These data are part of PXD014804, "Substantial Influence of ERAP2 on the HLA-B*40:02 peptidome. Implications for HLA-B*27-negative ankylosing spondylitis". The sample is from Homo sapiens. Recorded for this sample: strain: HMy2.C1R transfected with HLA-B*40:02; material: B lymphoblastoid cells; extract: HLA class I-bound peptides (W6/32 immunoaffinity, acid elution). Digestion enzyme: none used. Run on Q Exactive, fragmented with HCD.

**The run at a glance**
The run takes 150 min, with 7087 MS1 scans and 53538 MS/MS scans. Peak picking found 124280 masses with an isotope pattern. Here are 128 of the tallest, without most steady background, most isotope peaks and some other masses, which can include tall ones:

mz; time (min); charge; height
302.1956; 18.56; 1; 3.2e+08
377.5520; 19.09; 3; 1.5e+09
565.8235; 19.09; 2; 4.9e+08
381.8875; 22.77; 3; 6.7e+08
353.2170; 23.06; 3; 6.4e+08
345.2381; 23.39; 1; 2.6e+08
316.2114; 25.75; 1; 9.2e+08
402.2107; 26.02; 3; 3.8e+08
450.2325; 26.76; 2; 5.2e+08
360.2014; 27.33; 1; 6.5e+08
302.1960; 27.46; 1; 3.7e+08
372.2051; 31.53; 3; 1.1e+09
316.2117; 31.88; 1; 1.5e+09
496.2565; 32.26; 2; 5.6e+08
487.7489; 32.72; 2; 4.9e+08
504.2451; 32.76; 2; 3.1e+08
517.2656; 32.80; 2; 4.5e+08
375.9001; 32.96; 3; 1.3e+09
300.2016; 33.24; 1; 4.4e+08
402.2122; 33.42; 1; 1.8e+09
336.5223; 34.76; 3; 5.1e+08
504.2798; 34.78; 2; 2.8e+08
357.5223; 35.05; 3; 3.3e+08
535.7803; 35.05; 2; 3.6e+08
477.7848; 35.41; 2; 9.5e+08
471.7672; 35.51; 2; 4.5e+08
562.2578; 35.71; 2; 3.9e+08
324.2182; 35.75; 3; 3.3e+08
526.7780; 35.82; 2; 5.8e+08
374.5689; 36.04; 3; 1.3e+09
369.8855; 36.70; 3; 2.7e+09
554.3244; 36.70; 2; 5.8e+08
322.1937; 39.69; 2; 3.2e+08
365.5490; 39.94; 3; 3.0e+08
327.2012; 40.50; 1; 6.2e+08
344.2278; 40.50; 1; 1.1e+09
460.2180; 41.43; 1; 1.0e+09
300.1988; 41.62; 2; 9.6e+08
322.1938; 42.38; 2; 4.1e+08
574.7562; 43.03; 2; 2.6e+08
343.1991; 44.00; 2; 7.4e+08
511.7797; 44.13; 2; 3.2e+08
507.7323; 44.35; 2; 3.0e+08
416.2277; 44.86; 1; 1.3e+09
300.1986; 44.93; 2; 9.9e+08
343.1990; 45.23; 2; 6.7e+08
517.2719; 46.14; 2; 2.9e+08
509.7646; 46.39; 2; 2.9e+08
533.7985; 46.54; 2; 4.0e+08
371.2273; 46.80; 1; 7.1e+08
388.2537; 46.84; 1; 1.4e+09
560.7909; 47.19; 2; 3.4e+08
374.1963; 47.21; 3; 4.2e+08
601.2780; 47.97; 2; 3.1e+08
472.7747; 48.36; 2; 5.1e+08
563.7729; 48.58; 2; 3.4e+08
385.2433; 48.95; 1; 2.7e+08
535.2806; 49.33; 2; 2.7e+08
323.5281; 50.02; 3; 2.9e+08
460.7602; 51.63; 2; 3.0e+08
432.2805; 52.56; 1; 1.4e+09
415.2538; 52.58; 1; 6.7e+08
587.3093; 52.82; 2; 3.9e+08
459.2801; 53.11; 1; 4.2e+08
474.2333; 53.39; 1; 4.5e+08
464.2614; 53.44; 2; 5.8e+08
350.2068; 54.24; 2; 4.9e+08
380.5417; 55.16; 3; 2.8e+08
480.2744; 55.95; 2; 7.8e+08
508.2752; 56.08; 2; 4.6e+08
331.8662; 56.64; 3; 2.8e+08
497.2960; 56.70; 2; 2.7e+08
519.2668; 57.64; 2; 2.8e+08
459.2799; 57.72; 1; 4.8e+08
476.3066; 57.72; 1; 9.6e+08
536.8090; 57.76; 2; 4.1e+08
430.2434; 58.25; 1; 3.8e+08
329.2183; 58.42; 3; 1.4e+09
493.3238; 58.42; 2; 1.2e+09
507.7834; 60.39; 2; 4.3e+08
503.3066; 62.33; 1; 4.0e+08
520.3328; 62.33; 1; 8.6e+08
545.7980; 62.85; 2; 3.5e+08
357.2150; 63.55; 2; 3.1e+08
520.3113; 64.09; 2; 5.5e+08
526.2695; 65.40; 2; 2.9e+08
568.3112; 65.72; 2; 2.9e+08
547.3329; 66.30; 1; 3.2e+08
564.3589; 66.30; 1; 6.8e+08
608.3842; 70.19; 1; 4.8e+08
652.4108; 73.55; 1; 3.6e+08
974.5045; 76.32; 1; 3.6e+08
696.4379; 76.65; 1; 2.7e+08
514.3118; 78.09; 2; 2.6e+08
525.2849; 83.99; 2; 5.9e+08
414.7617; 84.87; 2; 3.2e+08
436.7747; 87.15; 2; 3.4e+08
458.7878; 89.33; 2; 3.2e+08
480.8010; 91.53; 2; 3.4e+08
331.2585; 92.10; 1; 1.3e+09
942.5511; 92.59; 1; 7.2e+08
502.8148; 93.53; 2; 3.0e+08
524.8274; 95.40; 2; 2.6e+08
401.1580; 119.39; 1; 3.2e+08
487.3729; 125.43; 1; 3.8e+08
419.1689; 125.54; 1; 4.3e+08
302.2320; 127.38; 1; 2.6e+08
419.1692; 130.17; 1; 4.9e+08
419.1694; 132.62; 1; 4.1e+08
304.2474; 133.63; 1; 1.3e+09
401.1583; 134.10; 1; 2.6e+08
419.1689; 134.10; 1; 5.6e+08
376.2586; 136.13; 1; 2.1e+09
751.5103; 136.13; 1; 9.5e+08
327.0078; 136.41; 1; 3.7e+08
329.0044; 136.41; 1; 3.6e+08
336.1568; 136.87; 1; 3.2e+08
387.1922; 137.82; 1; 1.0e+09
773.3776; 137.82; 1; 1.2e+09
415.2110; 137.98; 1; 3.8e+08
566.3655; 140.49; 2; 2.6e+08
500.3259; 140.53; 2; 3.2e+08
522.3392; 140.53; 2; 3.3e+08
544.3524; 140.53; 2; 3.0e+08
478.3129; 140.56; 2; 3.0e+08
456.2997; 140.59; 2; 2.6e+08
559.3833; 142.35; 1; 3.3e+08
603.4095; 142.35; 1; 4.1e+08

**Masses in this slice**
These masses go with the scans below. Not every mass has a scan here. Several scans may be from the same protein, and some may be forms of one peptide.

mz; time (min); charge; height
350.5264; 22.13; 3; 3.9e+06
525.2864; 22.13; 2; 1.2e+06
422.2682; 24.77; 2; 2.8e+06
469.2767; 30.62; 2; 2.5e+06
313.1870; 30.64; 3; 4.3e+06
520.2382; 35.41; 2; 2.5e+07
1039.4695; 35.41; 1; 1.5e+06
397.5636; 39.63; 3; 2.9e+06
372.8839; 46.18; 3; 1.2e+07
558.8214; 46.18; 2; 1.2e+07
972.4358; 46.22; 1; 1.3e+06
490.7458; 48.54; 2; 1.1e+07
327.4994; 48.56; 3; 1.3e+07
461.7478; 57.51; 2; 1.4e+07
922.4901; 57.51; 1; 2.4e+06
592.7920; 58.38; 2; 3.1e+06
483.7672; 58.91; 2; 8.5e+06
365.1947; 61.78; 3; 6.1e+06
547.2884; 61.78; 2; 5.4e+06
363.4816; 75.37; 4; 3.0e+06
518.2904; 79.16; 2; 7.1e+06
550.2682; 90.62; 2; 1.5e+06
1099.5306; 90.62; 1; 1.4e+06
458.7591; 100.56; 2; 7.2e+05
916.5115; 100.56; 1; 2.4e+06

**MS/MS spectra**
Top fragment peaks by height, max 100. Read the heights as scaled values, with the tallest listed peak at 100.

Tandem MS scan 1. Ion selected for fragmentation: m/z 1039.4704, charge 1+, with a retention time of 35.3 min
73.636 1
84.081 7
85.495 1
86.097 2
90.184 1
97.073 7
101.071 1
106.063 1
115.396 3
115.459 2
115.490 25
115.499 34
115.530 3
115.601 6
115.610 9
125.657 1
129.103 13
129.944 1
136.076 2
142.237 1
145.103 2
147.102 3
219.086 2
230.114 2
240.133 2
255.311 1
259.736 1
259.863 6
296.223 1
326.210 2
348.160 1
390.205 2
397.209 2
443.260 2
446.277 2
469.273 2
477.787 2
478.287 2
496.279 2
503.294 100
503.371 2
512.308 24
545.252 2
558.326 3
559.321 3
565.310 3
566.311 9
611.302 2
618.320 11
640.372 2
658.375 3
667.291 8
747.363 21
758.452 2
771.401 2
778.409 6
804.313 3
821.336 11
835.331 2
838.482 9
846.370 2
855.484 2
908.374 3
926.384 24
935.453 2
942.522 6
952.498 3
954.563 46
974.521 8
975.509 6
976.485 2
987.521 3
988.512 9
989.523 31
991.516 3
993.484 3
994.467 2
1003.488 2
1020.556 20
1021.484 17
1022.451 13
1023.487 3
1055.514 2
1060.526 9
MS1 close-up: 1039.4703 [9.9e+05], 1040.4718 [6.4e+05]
Proposed peptide: YEEDGARSI, probability 99%
Source protein: Alpha-centractin (ACTR1A, P61163)
Annotation: 503.294 is y5 | 747.363 is y7 | 1022.451 is prec-NH3 | 821.336 is b7 | 618.320 is y6 | 804.313 is b7-NH3 | 908.374 is b8 | 136.076 is immonium Y | 446.277 is y4 | 86.097 is immonium L/I

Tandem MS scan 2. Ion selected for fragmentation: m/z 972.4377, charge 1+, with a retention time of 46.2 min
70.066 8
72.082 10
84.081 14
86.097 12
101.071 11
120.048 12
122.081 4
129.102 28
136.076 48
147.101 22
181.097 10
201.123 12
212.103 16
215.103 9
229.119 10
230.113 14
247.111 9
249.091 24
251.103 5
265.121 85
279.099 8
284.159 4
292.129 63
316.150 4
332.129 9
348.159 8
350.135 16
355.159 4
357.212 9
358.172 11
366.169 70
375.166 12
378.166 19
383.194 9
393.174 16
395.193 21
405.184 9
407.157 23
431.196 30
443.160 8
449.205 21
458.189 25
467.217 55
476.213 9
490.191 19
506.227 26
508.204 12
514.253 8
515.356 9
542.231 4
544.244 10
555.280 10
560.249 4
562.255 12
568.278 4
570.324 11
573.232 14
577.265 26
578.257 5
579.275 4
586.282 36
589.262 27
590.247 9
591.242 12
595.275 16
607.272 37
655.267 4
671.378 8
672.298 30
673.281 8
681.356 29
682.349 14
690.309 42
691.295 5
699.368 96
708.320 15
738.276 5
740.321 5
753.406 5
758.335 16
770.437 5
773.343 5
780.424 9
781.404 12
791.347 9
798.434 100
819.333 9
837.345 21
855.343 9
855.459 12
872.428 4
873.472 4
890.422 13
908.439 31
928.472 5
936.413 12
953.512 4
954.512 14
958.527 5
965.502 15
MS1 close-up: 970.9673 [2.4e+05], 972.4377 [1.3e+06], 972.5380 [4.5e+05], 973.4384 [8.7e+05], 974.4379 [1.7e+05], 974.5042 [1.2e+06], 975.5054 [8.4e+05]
Proposed peptide: VDYQTTM[Oxidation]V, probability 99%
Source protein: Talin-1 (TLN1, Q9Y490)
Annotation: 265.121 is y2 | 366.169 is y3 | 467.217 is y4 | 136.076 is immonium Y | 690.309 is b6-H2O | 607.272 is b5 | 908.439 is prec-CH4SO | 589.262 is b5-H2O | 577.265 is y5-H2O | 506.227 is b4 | 407.157 is DYQ internal | 449.205 is y4-H2O | 837.345 is b7-H2O | 378.166 is b3 | 758.335 is y6 | 595.275 is y5 | 393.174 is YQT internal | 708.320 is b6 | 201.123 is y2-CH4SO | 508.204 is DYQT internal | 375.166 is YQT-H2O internal | 101.071 is immonium Q | 72.082 is immonium V | 215.103 is b2 | 247.111 is y2-H2O | 590.247 is b5-NH3 | 348.159 is y3-H2O | 691.295 is b6-NH3 | 579.275 is a5

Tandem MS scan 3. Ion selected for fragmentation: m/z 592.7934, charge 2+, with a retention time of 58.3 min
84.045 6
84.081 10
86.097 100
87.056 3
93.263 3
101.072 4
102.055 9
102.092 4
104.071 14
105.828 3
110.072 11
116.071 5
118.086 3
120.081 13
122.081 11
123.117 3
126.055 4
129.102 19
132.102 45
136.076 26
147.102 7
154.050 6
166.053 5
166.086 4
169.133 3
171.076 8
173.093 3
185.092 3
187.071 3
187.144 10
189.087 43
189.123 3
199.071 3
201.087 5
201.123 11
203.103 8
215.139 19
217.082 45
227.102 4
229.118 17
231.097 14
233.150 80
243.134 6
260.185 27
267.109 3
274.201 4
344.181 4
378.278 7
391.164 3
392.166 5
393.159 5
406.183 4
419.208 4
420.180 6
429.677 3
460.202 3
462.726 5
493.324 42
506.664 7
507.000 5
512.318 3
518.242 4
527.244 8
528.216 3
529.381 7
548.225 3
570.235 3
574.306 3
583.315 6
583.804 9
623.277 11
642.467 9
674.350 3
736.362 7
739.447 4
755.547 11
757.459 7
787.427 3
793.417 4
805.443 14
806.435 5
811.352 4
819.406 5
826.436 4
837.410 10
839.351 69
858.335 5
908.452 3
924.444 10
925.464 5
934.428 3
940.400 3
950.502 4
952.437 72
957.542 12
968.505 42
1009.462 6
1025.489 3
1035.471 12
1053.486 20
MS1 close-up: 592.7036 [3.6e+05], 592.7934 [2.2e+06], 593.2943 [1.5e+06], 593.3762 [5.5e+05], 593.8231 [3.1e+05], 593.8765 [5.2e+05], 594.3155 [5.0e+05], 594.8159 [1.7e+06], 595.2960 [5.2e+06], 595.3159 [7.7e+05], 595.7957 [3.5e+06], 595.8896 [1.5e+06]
Proposed peptide: SEYSRSEITL, probability 99%
Source protein: Putative RNA polymerase II subunit B1 CTD phosphatase RPAP2 (RPAP2, Q8IXW5)
Annotation: 86.097 is immonium L/I | 233.150 is y2 | 952.437 is b8 | 839.351 is b7 | 132.102 is y1 | 217.082 is b2 | 189.087 is a2 | 968.505 is y8 | 136.076 is immonium Y | 1053.486 is b9 | 215.139 is y2-H2O | 805.443 is y7 | 1035.471 is b9-H2O | 623.277 is b5 | 924.444 is a8 | 102.055 is immonium E | 527.244 is b9^2 | 420.180 is b7^2 | 84.045 is immonium E-H2O | 243.134 is EI internal | 811.352 is a7 | 950.502 is y8-H2O | 344.181 is EIT internal | 518.242 is b9-H2O^2 | 934.428 is b8-H2O | 1025.489 is a9 | 787.427 is y7-H2O | 199.071 is b2-H2O

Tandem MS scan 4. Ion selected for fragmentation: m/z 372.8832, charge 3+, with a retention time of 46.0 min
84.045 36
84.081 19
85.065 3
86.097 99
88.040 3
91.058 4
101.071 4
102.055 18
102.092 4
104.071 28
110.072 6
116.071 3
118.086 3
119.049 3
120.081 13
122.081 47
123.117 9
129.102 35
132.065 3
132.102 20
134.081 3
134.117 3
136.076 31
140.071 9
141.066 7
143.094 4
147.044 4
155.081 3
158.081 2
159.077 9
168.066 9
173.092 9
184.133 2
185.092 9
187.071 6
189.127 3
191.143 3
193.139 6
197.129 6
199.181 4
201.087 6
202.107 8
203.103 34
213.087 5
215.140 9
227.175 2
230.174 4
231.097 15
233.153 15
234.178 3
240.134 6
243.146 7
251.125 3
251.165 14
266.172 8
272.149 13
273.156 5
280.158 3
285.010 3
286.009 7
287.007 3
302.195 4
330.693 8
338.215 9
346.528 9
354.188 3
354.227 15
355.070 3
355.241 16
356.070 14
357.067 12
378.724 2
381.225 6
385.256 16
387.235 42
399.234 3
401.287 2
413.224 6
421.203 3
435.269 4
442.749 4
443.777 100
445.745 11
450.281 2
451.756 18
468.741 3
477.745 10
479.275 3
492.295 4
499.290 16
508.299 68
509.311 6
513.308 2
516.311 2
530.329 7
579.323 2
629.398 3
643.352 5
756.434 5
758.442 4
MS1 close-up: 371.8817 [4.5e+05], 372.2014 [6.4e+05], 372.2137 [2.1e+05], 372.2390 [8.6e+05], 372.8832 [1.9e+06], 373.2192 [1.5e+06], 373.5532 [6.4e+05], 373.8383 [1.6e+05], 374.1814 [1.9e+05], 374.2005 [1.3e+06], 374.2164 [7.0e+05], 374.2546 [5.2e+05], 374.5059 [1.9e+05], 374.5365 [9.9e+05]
Proposed peptide: TEILERRSL, probability 99%
Source protein: Inhibitor of growth protein 3 (ING3, Q9NXR8)
Annotation: 443.777 is y7^2 | 86.097 is immonium L/I | 508.299 is y8^2 | 387.235 is y6^2 | 84.045 is immonium E-H2O | 203.103 is a2 | 132.102 is y1 | 102.055 is immonium E | 499.290 is y8-H2O^2 | 231.097 is b2 | 266.172 is y4^2 | 330.693 is y5^2 | 381.225 is LER-H2O internal | 643.352 is y5-NH3 | 213.087 is b2-H2O | 756.434 is y6-NH3 | 399.234 is LER internal | 378.724 is y6-NH3^2

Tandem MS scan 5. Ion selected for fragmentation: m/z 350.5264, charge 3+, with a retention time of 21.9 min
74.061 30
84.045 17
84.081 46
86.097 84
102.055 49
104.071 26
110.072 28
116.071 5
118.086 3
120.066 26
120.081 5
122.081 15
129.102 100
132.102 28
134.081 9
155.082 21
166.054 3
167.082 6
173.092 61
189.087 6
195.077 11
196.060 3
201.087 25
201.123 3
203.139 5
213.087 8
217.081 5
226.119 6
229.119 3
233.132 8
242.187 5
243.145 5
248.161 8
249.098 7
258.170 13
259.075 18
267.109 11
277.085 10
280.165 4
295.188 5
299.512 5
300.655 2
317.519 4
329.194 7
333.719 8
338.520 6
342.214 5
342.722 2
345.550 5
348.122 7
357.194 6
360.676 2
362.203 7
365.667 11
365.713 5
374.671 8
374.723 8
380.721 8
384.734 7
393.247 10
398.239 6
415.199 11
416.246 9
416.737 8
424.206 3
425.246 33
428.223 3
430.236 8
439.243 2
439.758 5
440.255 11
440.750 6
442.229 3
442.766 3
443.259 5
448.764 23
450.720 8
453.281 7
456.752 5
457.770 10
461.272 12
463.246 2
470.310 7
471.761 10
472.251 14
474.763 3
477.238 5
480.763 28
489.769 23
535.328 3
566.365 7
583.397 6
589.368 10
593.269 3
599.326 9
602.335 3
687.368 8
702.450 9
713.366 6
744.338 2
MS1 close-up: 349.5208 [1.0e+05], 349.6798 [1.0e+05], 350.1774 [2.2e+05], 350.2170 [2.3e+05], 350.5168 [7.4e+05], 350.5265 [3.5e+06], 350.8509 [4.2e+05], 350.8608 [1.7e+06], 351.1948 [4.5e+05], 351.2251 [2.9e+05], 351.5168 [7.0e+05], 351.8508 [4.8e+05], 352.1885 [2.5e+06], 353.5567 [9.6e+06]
Proposed peptide: AEM[Oxidation]LKVNKT, probability 99%
Source protein: Tropomodulin-3 (TMOD3, Q9NYL9)
Annotation: 86.097 is immonium L/I | 173.092 is a2 | 102.055 is y1-H2O | 84.081 is immonium K-NH3 | 425.246 is y7^2 | 74.061 is immonium T | 480.763 is y8-H2O^2 | 120.066 is y1 | 201.087 is b2 | 489.769 is y8^2 | 84.045 is immonium E-H2O | 461.272 is y4 | 589.368 is y5 | 457.770 is y8-CH4SO^2 | 393.247 is y7-CH4SO^2 | 416.246 is y7-H2O^2 | 702.450 is y6 | 416.737 is y7-NH3^2 | 248.161 is y2 | 362.203 is y3 | 329.194 is prec-CH4SO^3 | 348.122 is b3 | 470.310 is KVNK internal | 116.071 is y2-NH3^2 | 456.752 is b8-H2O^2 | 295.188 is y5^2 | 443.259 is y4-H2O | 342.214 is KVN internal | 342.722 is y6-H2O^2

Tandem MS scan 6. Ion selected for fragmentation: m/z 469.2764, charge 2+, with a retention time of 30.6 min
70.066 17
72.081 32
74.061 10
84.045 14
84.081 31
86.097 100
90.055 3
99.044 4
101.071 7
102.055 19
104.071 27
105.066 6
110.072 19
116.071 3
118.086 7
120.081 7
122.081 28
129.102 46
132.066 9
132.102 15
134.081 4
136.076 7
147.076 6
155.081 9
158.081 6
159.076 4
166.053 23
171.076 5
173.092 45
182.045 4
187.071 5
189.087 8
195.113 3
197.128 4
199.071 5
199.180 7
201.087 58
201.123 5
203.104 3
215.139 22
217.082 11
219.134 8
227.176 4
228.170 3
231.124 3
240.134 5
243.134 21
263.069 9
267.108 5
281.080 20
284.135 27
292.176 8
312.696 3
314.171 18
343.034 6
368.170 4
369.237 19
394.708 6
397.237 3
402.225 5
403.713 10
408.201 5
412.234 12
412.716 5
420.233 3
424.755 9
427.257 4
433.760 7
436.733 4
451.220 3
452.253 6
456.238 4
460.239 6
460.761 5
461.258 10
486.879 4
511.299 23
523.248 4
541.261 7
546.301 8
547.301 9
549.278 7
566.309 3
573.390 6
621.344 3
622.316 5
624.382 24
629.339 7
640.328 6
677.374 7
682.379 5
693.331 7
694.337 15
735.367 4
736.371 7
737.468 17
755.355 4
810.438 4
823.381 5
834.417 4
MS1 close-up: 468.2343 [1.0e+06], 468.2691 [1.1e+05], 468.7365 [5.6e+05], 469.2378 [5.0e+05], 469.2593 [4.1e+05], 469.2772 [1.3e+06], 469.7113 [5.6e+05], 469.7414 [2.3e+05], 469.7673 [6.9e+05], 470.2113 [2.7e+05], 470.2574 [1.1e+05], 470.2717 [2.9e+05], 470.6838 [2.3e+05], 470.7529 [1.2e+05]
Proposed peptide: AELLVKHGA, probability 99%
Source protein: Poly [ADP-ribose] polymerase tankyrase-2 (TNKS2, Q9H2K2)
Annotation: 86.097 is immonium L/I | 201.087 is b2 | 173.092 is a2 | 72.081 is immonium V | 84.081 is immonium K-NH3 | 284.135 is y3 | 624.382 is y6 | 511.299 is y5 | 102.055 is immonium E | 110.072 is immonium H | 369.237 is y7^2 | 314.171 is b3 | 737.468 is y7 | 84.045 is immonium E-H2O | 412.234 is y4 | 424.755 is b8^2 | 433.760 is y8^2 | 147.076 is y2 | 460.761 is prec-NH3^2 | 427.257 is b4 | 90.055 is y1 | 312.696 is y6^2

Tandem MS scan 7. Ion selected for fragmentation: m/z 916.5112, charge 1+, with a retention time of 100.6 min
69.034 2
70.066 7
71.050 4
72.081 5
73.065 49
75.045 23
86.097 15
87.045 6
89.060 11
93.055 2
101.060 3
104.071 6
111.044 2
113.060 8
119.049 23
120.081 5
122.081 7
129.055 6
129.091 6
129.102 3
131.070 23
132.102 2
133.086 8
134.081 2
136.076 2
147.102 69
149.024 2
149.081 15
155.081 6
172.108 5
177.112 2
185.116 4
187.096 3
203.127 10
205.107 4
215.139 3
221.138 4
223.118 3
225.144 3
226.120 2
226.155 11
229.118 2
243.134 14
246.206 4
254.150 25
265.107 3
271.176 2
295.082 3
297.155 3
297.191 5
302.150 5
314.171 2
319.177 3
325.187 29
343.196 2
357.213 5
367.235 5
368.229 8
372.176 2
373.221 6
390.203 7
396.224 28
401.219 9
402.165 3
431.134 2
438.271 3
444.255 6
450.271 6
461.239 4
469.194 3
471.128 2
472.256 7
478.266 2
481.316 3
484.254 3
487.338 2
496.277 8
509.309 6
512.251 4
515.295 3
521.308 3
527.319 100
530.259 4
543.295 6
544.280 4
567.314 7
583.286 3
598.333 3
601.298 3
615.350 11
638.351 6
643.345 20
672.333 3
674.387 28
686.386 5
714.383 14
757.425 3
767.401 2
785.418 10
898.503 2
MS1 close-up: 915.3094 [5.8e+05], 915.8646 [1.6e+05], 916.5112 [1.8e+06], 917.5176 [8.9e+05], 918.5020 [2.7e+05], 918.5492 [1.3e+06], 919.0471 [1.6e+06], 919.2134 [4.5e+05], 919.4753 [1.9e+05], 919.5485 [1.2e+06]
Proposed peptide: LEFPGVAAL, probability 99%
Source protein: Capping protein, Arp2/3 and myosin-I linker protein 2 (CARMIL2, Q6F5E8)
Annotation: 527.319 is y6 | 325.187 is PGVA internal | 674.387 is y7 | 396.224 is PGVAA internal | 254.150 is PGV internal | 643.345 is b6 | 86.097 is immonium L/I | 243.134 is b2 | 714.383 is b7 | 615.350 is a6 | 785.418 is b8 | 401.219 is FPGV internal | 390.203 is b3 | 70.066 is immonium P | 120.081 is immonium F | 72.081 is immonium V | 686.386 is a7 | 302.150 is FPG internal | 544.280 is b5 | 215.139 is a2 | 757.425 is a8 | 132.102 is y1 | 767.401 is b8-H2O | 898.503 is prec-H2O

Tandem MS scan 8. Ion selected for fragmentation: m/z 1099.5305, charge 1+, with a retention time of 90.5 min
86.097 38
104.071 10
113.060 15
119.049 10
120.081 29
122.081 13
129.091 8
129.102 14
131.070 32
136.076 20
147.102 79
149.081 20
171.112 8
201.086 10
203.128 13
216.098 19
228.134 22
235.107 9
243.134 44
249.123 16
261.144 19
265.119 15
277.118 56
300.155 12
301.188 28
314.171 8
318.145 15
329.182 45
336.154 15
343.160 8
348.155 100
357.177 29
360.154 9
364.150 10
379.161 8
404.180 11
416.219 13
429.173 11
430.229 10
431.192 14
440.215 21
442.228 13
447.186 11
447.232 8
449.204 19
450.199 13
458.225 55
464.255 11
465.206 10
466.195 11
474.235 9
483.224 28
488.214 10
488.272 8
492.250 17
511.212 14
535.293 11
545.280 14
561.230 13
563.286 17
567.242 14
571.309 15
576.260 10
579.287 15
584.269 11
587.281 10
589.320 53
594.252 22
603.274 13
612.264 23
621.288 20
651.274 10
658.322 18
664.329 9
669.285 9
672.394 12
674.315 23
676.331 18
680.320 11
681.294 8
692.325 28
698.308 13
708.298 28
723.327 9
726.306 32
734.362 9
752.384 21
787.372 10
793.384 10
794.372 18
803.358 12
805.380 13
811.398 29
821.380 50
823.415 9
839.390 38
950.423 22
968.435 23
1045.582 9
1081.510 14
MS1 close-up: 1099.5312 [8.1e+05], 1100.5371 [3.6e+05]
Proposed peptide: FEAYTGGLEL, probability 99%
Source protein: ATP-dependent 6-phosphofructokinase, muscle type (PFKM, P08237)
Annotation: 348.155 is b3 | 277.118 is b2 | 589.320 is y6 | 821.380 is b8-H2O | 329.182 is TGGL internal | 243.134 is y2-H2O | 86.097 is immonium L/I | 839.390 is b8 | 726.306 is b7 | 357.177 is GGLE internal | 120.081 is immonium F | 811.398 is a8 | 483.224 is a4 | 708.298 is b7-H2O | 612.264 is b5 | 968.435 is b9 | 594.252 is b5-H2O | 228.134 is GGL internal | 950.423 is b9-H2O | 752.384 is y7 | 136.076 is immonium Y | 261.144 is y2 | 216.098 is TGG internal | 249.123 is a2 | 336.154 is AYT internal | 571.309 is y6-H2O | 318.145 is AYT-H2O internal | 1081.510 is prec-H2O | 511.212 is b4 | 698.308 is a7 | 300.155 is GLE internal | 584.269 is a5 | 651.274 is b6-H2O | 364.150 is EAY internal | 669.285 is b6 | 823.415 is y8 | 734.362 is y7-H2O | 379.161 is YTGG internal | 488.272 is y5

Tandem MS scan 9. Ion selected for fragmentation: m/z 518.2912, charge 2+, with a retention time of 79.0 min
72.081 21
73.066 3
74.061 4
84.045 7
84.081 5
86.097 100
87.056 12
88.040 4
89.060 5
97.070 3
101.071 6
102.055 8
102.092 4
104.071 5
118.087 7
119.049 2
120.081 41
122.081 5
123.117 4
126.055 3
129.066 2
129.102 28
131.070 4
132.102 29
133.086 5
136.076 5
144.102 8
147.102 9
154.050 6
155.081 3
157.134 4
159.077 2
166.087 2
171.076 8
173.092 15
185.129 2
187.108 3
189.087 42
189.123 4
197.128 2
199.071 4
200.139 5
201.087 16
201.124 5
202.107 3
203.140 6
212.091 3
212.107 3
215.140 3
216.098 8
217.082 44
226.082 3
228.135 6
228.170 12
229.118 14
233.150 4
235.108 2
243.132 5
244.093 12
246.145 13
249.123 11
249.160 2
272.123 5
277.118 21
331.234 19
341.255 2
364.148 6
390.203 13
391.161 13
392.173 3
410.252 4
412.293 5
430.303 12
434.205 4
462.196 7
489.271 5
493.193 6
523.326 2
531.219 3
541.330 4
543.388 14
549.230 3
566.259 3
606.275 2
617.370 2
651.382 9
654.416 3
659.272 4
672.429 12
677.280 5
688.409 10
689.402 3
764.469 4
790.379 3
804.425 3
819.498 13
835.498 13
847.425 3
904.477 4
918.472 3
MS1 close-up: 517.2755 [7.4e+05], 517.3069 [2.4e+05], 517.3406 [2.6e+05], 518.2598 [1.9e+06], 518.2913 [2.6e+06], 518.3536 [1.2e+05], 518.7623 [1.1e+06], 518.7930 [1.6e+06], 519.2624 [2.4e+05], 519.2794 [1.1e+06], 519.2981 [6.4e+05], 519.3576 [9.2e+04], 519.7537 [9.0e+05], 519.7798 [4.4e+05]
Proposed peptide: SEFEIVKAI, probability 99%
Source protein: Alpha-centractin (ACTR1A, P61163)
Annotation: 86.097 is immonium L/I | 217.082 is b2 | 189.087 is a2 | 120.081 is immonium F | 132.102 is y1 | 72.081 is immonium V | 277.118 is EF internal | 331.234 is y3 | 543.388 is y5 | 819.498 is y7 | 390.203 is FEI internal | 228.170 is VK internal | 430.303 is y4 | 672.429 is y6 | 249.123 is EF-CO internal | 102.055 is immonium E | 84.045 is immonium E-H2O | 493.193 is b4 | 203.140 is y2 | 364.148 is b3 | 84.081 is immonium K-NH3 | 489.271 is FEIV internal | 412.293 is y4-H2O | 243.132 is EI internal | 200.139 is KA internal | 199.071 is b2-H2O | 904.477 is b8 | 410.252 is y7^2 | 215.140 is EI-CO internal | 654.416 is y6-H2O | 606.275 is b5 | 341.255 is IVK internal | 185.129 is y2-H2O

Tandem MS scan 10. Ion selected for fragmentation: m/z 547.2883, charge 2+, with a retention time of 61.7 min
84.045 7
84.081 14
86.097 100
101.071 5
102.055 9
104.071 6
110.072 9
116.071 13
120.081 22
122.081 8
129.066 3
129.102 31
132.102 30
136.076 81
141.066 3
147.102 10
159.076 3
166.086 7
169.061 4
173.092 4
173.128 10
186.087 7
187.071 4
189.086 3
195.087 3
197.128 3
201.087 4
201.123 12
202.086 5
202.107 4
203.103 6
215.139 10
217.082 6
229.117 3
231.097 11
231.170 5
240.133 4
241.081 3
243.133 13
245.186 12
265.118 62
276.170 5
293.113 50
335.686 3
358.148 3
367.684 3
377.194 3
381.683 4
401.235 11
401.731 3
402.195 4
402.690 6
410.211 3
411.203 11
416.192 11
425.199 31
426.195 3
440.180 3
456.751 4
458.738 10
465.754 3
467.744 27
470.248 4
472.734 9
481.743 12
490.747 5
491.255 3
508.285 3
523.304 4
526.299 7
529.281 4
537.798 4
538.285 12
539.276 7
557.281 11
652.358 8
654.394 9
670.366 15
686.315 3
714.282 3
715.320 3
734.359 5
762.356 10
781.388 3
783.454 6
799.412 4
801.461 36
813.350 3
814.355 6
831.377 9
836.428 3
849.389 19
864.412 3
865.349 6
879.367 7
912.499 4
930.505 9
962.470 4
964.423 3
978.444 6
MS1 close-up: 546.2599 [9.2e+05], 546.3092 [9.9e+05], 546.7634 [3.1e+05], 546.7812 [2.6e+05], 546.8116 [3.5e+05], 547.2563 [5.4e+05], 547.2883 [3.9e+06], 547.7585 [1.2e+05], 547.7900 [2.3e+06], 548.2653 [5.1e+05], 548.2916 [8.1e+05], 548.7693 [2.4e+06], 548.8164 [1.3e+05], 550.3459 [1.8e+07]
Proposed peptide: YEFKGHSLL, probability 99%
Source protein: Poly [ADP-ribose] polymerase tankyrase-2 (TNKS2, Q9H2K2) (or a close relative)
Annotation: 86.097 is immonium L/I | 136.076 is immonium Y | 265.118 is a2 | 293.113 is b2 | 801.461 is y7 | 425.199 is b7^2 | 132.102 is y1 | 120.081 is immonium F | 849.389 is b7 | 84.081 is immonium K-NH3 | 201.123 is SL internal | 245.186 is y2 | 481.743 is b8^2 | 538.285 is prec-H2O^2 | 416.192 is b7-H2O^2 | 401.235 is y7^2 | 173.128 is SL-CO internal | 762.356 is b6 | 110.072 is immonium H | 654.394 is y6 | 102.055 is immonium E | 472.734 is b8-H2O^2 | 930.505 is y8 | 831.377 is b7-H2O | 526.299 is y5 | 84.045 is immonium E-H2O | 783.454 is y7-H2O | 276.170 is FK internal | 734.359 is a6 | 456.751 is y8-H2O^2 | 381.683 is b6^2 | 912.499 is y8-H2O | 962.470 is b8 | 470.248 is FKGH internal | 440.180 is b3 | 465.754 is y8^2 | 195.087 is GH internal | 508.285 is y5-H2O

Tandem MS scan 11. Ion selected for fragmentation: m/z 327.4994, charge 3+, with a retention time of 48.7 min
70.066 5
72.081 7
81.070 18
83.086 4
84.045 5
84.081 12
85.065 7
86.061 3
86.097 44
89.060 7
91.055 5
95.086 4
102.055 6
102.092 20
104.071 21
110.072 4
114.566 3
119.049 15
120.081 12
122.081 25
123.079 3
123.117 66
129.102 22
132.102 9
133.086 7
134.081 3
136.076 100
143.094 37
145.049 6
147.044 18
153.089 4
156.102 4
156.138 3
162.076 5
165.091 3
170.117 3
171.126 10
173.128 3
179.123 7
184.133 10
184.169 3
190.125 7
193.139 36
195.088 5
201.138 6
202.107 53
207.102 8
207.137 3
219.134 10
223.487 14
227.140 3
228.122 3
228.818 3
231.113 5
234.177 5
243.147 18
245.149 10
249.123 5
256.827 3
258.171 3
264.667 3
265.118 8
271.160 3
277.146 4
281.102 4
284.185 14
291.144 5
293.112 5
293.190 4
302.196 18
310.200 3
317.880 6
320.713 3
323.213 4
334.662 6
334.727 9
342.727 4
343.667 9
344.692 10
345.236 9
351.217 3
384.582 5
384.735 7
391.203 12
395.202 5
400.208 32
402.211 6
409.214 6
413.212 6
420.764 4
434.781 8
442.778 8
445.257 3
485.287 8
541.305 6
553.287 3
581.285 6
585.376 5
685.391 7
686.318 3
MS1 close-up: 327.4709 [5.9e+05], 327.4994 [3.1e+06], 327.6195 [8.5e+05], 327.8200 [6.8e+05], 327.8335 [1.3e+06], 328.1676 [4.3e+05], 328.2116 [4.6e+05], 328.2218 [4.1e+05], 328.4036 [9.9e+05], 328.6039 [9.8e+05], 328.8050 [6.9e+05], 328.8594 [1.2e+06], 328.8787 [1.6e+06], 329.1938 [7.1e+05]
Against scan 10, the neutral mass is about 113.09 Da lighter. The peaks in common include that scan's b2 and y1. Moved by the same mass, divided by the ion's charge: scan 10's y5 to 413.212 (y4 here), y6 to 541.305 (y5 here), y7^2 to 344.692 (y6^2 here), y8^2 to 409.214 (y7^2 here).
Proposed peptide: YEFKGHSL, probability 99%
Source protein: Poly [ADP-ribose] polymerase tankyrase-2 (TNKS2, Q9H2K2) (or a close relative)
Annotation: 136.076 is immonium Y | 86.097 is immonium L/I | 400.208 is y7-H2O^2 | 84.081 is immonium K-NH3 | 120.081 is immonium F | 344.692 is y6^2 | 219.134 is y2 | 132.102 is y1 | 265.118 is a2 | 541.305 is y5 | 102.055 is immonium E | 409.214 is y7^2 | 413.212 is y4 | 84.045 is immonium E-H2O | 395.202 is y4-H2O | 293.112 is b2 | 110.072 is immonium H | 271.160 is y5^2

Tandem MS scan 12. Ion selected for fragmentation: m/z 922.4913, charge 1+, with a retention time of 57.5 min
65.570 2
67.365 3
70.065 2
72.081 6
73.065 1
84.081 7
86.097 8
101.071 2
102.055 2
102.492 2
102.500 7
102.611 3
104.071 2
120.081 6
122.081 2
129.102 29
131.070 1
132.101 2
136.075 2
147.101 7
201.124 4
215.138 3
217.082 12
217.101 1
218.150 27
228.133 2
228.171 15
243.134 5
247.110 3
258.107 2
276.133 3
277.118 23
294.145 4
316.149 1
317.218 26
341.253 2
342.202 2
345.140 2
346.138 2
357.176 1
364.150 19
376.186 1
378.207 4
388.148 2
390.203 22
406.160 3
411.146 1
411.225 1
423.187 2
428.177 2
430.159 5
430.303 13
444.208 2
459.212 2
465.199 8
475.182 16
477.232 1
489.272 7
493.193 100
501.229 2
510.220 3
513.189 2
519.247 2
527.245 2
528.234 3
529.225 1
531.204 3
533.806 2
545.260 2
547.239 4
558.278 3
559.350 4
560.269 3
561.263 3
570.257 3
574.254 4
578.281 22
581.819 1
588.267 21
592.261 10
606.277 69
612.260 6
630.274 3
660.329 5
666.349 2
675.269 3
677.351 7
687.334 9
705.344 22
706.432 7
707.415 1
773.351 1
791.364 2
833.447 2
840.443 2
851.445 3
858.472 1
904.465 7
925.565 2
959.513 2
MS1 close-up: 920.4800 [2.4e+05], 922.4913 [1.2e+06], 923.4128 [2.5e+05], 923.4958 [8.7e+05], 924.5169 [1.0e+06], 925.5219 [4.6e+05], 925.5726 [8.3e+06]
Against scan 9, this peptide measures about 113.08 Da lighter. Recurring here: that scan's b2, b3, b4 and b5. Moved by the same mass: that scan's y3 to 218.150 (y2 here), y4 to 317.218 (y3 here), y5 to 430.303 (y4 here), y6 to 559.350 (y5 here).
Proposed peptide: SEFEIVKA, probability 99%
Source protein: Alpha-centractin (ACTR1A, P61163)
Annotation: 493.193 is b4 | 606.277 is b5 | 218.150 is y2 | 317.218 is y3 | 277.118 is EF internal | 390.203 is FEI internal | 705.344 is b6 | 578.281 is a5 | 588.267 is b5-H2O | 364.150 is b3 | 475.182 is b4-H2O | 228.171 is VK internal | 430.303 is y4 | 217.082 is b2 | 687.334 is b6-H2O | 465.199 is a4 | 86.097 is immonium L/I | 677.351 is a6 | 489.272 is FEIV internal | 84.081 is immonium K-NH3 | 72.081 is immonium V | 120.081 is immonium F | 243.134 is EI internal | 559.350 is y5 | 215.138 is EI-CO internal | 406.160 is EFE internal | 519.247 is EFEI internal | 341.253 is IVK internal | 342.202 is EIV internal | 102.055 is immonium E | 833.447 is b7 | 388.148 is EFE-H2O internal

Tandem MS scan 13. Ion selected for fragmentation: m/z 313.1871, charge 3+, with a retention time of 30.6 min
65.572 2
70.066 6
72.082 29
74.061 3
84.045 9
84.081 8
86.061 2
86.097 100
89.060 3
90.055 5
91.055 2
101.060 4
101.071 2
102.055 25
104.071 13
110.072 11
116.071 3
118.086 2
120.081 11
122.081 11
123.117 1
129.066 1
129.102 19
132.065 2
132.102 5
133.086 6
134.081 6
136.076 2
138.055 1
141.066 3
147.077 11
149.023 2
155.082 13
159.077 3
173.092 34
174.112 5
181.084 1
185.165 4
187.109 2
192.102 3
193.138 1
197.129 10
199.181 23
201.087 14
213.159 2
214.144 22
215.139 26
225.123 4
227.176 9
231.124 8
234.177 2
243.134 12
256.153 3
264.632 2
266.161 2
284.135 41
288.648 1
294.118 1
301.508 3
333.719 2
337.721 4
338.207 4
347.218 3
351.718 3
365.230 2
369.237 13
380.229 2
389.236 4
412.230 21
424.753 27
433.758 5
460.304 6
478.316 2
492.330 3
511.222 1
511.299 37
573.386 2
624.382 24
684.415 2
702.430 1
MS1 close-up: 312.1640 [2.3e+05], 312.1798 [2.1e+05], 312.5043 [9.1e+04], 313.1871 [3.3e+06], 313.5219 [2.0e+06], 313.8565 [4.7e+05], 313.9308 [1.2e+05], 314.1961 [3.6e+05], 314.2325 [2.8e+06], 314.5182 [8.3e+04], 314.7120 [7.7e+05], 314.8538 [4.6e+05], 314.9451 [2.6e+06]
The same neutral mass as scan 6, at another charge and at about the same time. Recurring here: that scan's y1, y2, y3, y4, y5, y6, y7^2 and y8^2.
Proposed peptide: AELLVKHGA, probability 99%
Source protein: Poly [ADP-ribose] polymerase tankyrase-2 (TNKS2, Q9H2K2)
Annotation: 86.097 is immonium L/I | 284.135 is y3 | 511.299 is y5 | 173.092 is a2 | 72.082 is immonium V | 424.753 is b8^2 | 215.139 is EL-CO internal | 102.055 is immonium E | 624.382 is y6 | 199.181 is LL-CO internal | 412.230 is y4 | 201.087 is b2 | 369.237 is y7^2 | 243.134 is EL internal | 147.077 is y2 | 110.072 is immonium H | 227.176 is LL internal | 84.045 is immonium E-H2O | 84.081 is immonium K-NH3 | 433.758 is y8^2 | 90.055 is y1 | 225.123 is EL-H2O internal | 185.165 is LV-CO internal | 256.153 is y5^2 | 365.230 is VKH internal | 478.316 is LVKH internal | 213.159 is LV internal | 266.161 is KH internal | 129.066 is y2-H2O

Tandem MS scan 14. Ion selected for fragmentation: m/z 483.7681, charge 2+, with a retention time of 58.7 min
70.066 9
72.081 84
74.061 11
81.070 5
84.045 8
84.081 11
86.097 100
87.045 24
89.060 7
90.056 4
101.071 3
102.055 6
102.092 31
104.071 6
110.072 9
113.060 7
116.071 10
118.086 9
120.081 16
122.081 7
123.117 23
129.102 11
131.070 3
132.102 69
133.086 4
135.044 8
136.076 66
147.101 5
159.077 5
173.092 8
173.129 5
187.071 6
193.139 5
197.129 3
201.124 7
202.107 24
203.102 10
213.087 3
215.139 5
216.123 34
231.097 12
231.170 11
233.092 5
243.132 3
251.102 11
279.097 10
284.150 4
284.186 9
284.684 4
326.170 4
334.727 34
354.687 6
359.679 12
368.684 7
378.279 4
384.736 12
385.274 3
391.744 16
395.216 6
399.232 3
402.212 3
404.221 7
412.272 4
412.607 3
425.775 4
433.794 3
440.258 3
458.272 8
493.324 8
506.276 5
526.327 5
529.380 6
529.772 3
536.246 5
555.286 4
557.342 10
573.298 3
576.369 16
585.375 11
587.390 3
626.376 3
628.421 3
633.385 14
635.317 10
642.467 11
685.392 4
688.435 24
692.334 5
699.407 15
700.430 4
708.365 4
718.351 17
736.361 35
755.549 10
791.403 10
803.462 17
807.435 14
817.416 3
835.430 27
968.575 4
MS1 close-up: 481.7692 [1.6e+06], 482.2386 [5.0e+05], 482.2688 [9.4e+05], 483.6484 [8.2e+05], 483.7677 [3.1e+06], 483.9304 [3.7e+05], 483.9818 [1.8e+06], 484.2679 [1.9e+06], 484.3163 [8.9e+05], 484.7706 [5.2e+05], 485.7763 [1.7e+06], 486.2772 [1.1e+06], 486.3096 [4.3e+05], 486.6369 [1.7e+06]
Proposed peptide: YDTRVTVL, probability 99%
Source protein: ATP-dependent 6-phosphofructokinase, muscle type (PFKM, P08237)
Annotation: 86.097 is immonium L/I | 72.081 is immonium V | 132.102 is y1 | 136.076 is immonium Y | 736.361 is b6 | 835.430 is b7 | 688.435 is y6 | 718.351 is b6-H2O | 803.462 is y7 | 807.435 is a7 | 359.679 is b6-H2O^2 | 231.170 is y2 | 74.061 is immonium T | 251.102 is a2 | 279.097 is b2 | 635.317 is b5 | 458.272 is TRVT internal | 201.124 is VT internal | 368.684 is b6^2 | 536.246 is b4 | 173.129 is VT-CO internal | 708.365 is a6 | 817.416 is b7-H2O | 587.390 is y5

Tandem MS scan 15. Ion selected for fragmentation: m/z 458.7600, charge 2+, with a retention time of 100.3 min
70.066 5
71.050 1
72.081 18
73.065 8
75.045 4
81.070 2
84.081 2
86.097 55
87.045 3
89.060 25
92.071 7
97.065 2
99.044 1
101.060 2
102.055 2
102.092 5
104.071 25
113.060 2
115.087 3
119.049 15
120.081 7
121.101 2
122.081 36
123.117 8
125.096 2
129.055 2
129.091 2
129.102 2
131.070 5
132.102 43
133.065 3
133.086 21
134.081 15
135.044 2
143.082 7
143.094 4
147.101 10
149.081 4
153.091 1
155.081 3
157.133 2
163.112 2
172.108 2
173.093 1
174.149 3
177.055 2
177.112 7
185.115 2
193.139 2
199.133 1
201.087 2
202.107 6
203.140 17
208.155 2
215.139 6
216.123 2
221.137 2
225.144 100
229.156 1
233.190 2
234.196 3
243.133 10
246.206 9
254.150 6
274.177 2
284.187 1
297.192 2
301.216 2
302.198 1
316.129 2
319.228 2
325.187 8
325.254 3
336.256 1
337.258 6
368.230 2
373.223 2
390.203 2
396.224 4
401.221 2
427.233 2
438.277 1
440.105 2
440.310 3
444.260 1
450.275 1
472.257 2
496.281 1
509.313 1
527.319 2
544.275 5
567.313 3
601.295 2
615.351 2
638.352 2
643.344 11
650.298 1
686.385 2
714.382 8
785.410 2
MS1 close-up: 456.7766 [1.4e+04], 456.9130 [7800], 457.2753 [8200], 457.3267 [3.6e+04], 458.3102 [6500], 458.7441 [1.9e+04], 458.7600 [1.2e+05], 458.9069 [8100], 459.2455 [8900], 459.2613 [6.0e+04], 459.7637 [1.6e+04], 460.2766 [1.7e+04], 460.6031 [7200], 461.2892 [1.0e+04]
The same neutral mass as scan 7, in a different charge state and at about the same time. Shared peaks include that scan's b2, b3, b5, b6, b7, b8, y1 and y6.
Proposed peptide: LEFPGVAAL, probability 99%
Source protein: Capping protein, Arp2/3 and myosin-I linker protein 2 (CARMIL2, Q6F5E8)
Annotation: 86.097 is immonium L/I | 132.102 is y1 | 72.081 is immonium V | 203.140 is y2 | 643.344 is b6 | 243.133 is b2 | 325.187 is PGVA internal | 714.382 is b7 | 120.081 is immonium F | 254.150 is PGV internal | 215.139 is a2 | 70.066 is immonium P | 544.275 is b5 | 396.224 is PGVAA internal | 390.203 is b3 | 615.351 is a6 | 527.319 is y6 | 274.177 is y3 | 686.385 is a7 | 401.221 is FPGV internal | 785.410 is b8 | 102.055 is immonium E

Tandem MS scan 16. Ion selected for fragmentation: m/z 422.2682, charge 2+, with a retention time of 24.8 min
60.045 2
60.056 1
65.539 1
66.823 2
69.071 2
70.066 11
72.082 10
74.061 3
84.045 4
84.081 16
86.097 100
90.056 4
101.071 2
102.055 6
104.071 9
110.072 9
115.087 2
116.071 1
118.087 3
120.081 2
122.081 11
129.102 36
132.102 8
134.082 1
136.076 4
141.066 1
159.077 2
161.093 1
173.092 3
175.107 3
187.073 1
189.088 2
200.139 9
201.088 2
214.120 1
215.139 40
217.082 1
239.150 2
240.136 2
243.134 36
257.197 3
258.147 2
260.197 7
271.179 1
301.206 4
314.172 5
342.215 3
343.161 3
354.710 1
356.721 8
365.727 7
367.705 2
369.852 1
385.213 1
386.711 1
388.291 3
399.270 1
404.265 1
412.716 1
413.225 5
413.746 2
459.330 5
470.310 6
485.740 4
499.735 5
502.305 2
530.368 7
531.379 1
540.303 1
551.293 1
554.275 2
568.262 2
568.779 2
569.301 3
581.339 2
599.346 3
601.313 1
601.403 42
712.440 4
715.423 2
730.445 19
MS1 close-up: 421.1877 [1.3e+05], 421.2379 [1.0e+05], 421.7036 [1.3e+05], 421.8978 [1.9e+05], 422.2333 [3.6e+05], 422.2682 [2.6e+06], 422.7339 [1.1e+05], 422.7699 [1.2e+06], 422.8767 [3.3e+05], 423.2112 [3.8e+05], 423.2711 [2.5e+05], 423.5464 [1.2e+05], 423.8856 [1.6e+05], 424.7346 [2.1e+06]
Proposed peptide: IEAAAKKL, probability 99%
Source protein: Talin-1 (TLN1, Q9Y490) (or a close relative)
Annotation: 86.097 is immonium L/I | 601.403 is y6 | 215.139 is a2 | 243.134 is b2 | 730.445 is y7 | 84.081 is immonium K-NH3 | 200.139 is AK internal | 132.102 is y1 | 356.721 is b7^2 | 530.368 is y5 | 365.727 is y7^2 | 260.197 is y2 | 102.055 is immonium E | 314.172 is b3 | 459.330 is y4 | 301.206 is y6^2 | 712.440 is b7 | 84.045 is immonium E-H2O | 388.291 is y3 | 342.215 is AAAK internal | 257.197 is KK internal | 343.161 is EAAA internal | 173.092 is EA-CO internal | 201.088 is EA internal | 385.213 is b4 | 214.120 is AAA internal | 399.270 is AAKK internal

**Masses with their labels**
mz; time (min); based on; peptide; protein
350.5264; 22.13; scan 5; AEM[Oxidation]LKVNKT; TMOD3
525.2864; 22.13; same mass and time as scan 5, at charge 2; AEM[Oxidation]LKVNKT; TMOD3
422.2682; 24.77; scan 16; IEAAAKKL; TLN1 (or a close relative)
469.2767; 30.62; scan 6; AELLVKHGA; TNKS2
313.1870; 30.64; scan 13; AELLVKHGA; TNKS2
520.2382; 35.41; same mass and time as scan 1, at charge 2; YEEDGARSI; ACTR1A
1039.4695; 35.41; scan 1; YEEDGARSI; ACTR1A
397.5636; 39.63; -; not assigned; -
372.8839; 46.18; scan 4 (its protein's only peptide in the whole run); TEILERRSL; ING3 (rests on one peptide)
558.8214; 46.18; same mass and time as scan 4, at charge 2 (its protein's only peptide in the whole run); TEILERRSL; ING3 (rests on one peptide)
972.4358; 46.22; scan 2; VDYQTTM[Oxidation]V; TLN1
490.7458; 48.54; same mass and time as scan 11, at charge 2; YEFKGHSL; TNKS2 (or a close relative)
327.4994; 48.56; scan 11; YEFKGHSL; TNKS2 (or a close relative)
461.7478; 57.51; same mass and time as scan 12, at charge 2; SEFEIVKA; ACTR1A
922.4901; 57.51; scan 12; SEFEIVKA; ACTR1A
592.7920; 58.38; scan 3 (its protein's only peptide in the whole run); SEYSRSEITL; RPAP2 (rests on one peptide)
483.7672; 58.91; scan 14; YDTRVTVL; PFKM
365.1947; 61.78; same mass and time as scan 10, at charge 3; YEFKGHSLL; TNKS2 (or a close relative)
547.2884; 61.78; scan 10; YEFKGHSLL; TNKS2 (or a close relative)
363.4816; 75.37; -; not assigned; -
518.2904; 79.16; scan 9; SEFEIVKAI; ACTR1A
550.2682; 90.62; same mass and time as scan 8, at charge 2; FEAYTGGLEL; PFKM
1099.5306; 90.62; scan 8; FEAYTGGLEL; PFKM
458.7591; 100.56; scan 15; LEFPGVAAL; CARMIL2
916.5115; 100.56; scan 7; LEFPGVAAL; CARMIL2

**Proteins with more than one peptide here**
- Scans 1, 9 and 12: 3 peptides of Alpha-centractin (ACTR1A, P61163). These scans cover residues 209-217 and 363-371 of its 376 residues.
- Scans 2 and 16: 2 peptides of Talin-1 (TLN1, Q9Y490). These scans cover residues 1851-1858 and 2316-2323 of its 2541 residues. 1 of the peptides could also come from a close relative.
- Scans 6, 10, 11 and 13: 3 peptides of Poly [ADP-ribose] polymerase tankyrase-2 (TNKS2, Q9H2K2). These scans cover residues 328-336 and 575-583 of its 1166 residues. 2 of the peptides could also come from a close relative.
- Scans 8 and 14: 2 peptides of ATP-dependent 6-phosphofructokinase, muscle type (PFKM, P08237). These scans cover residues 289-296 and 499-508 of its 780 residues.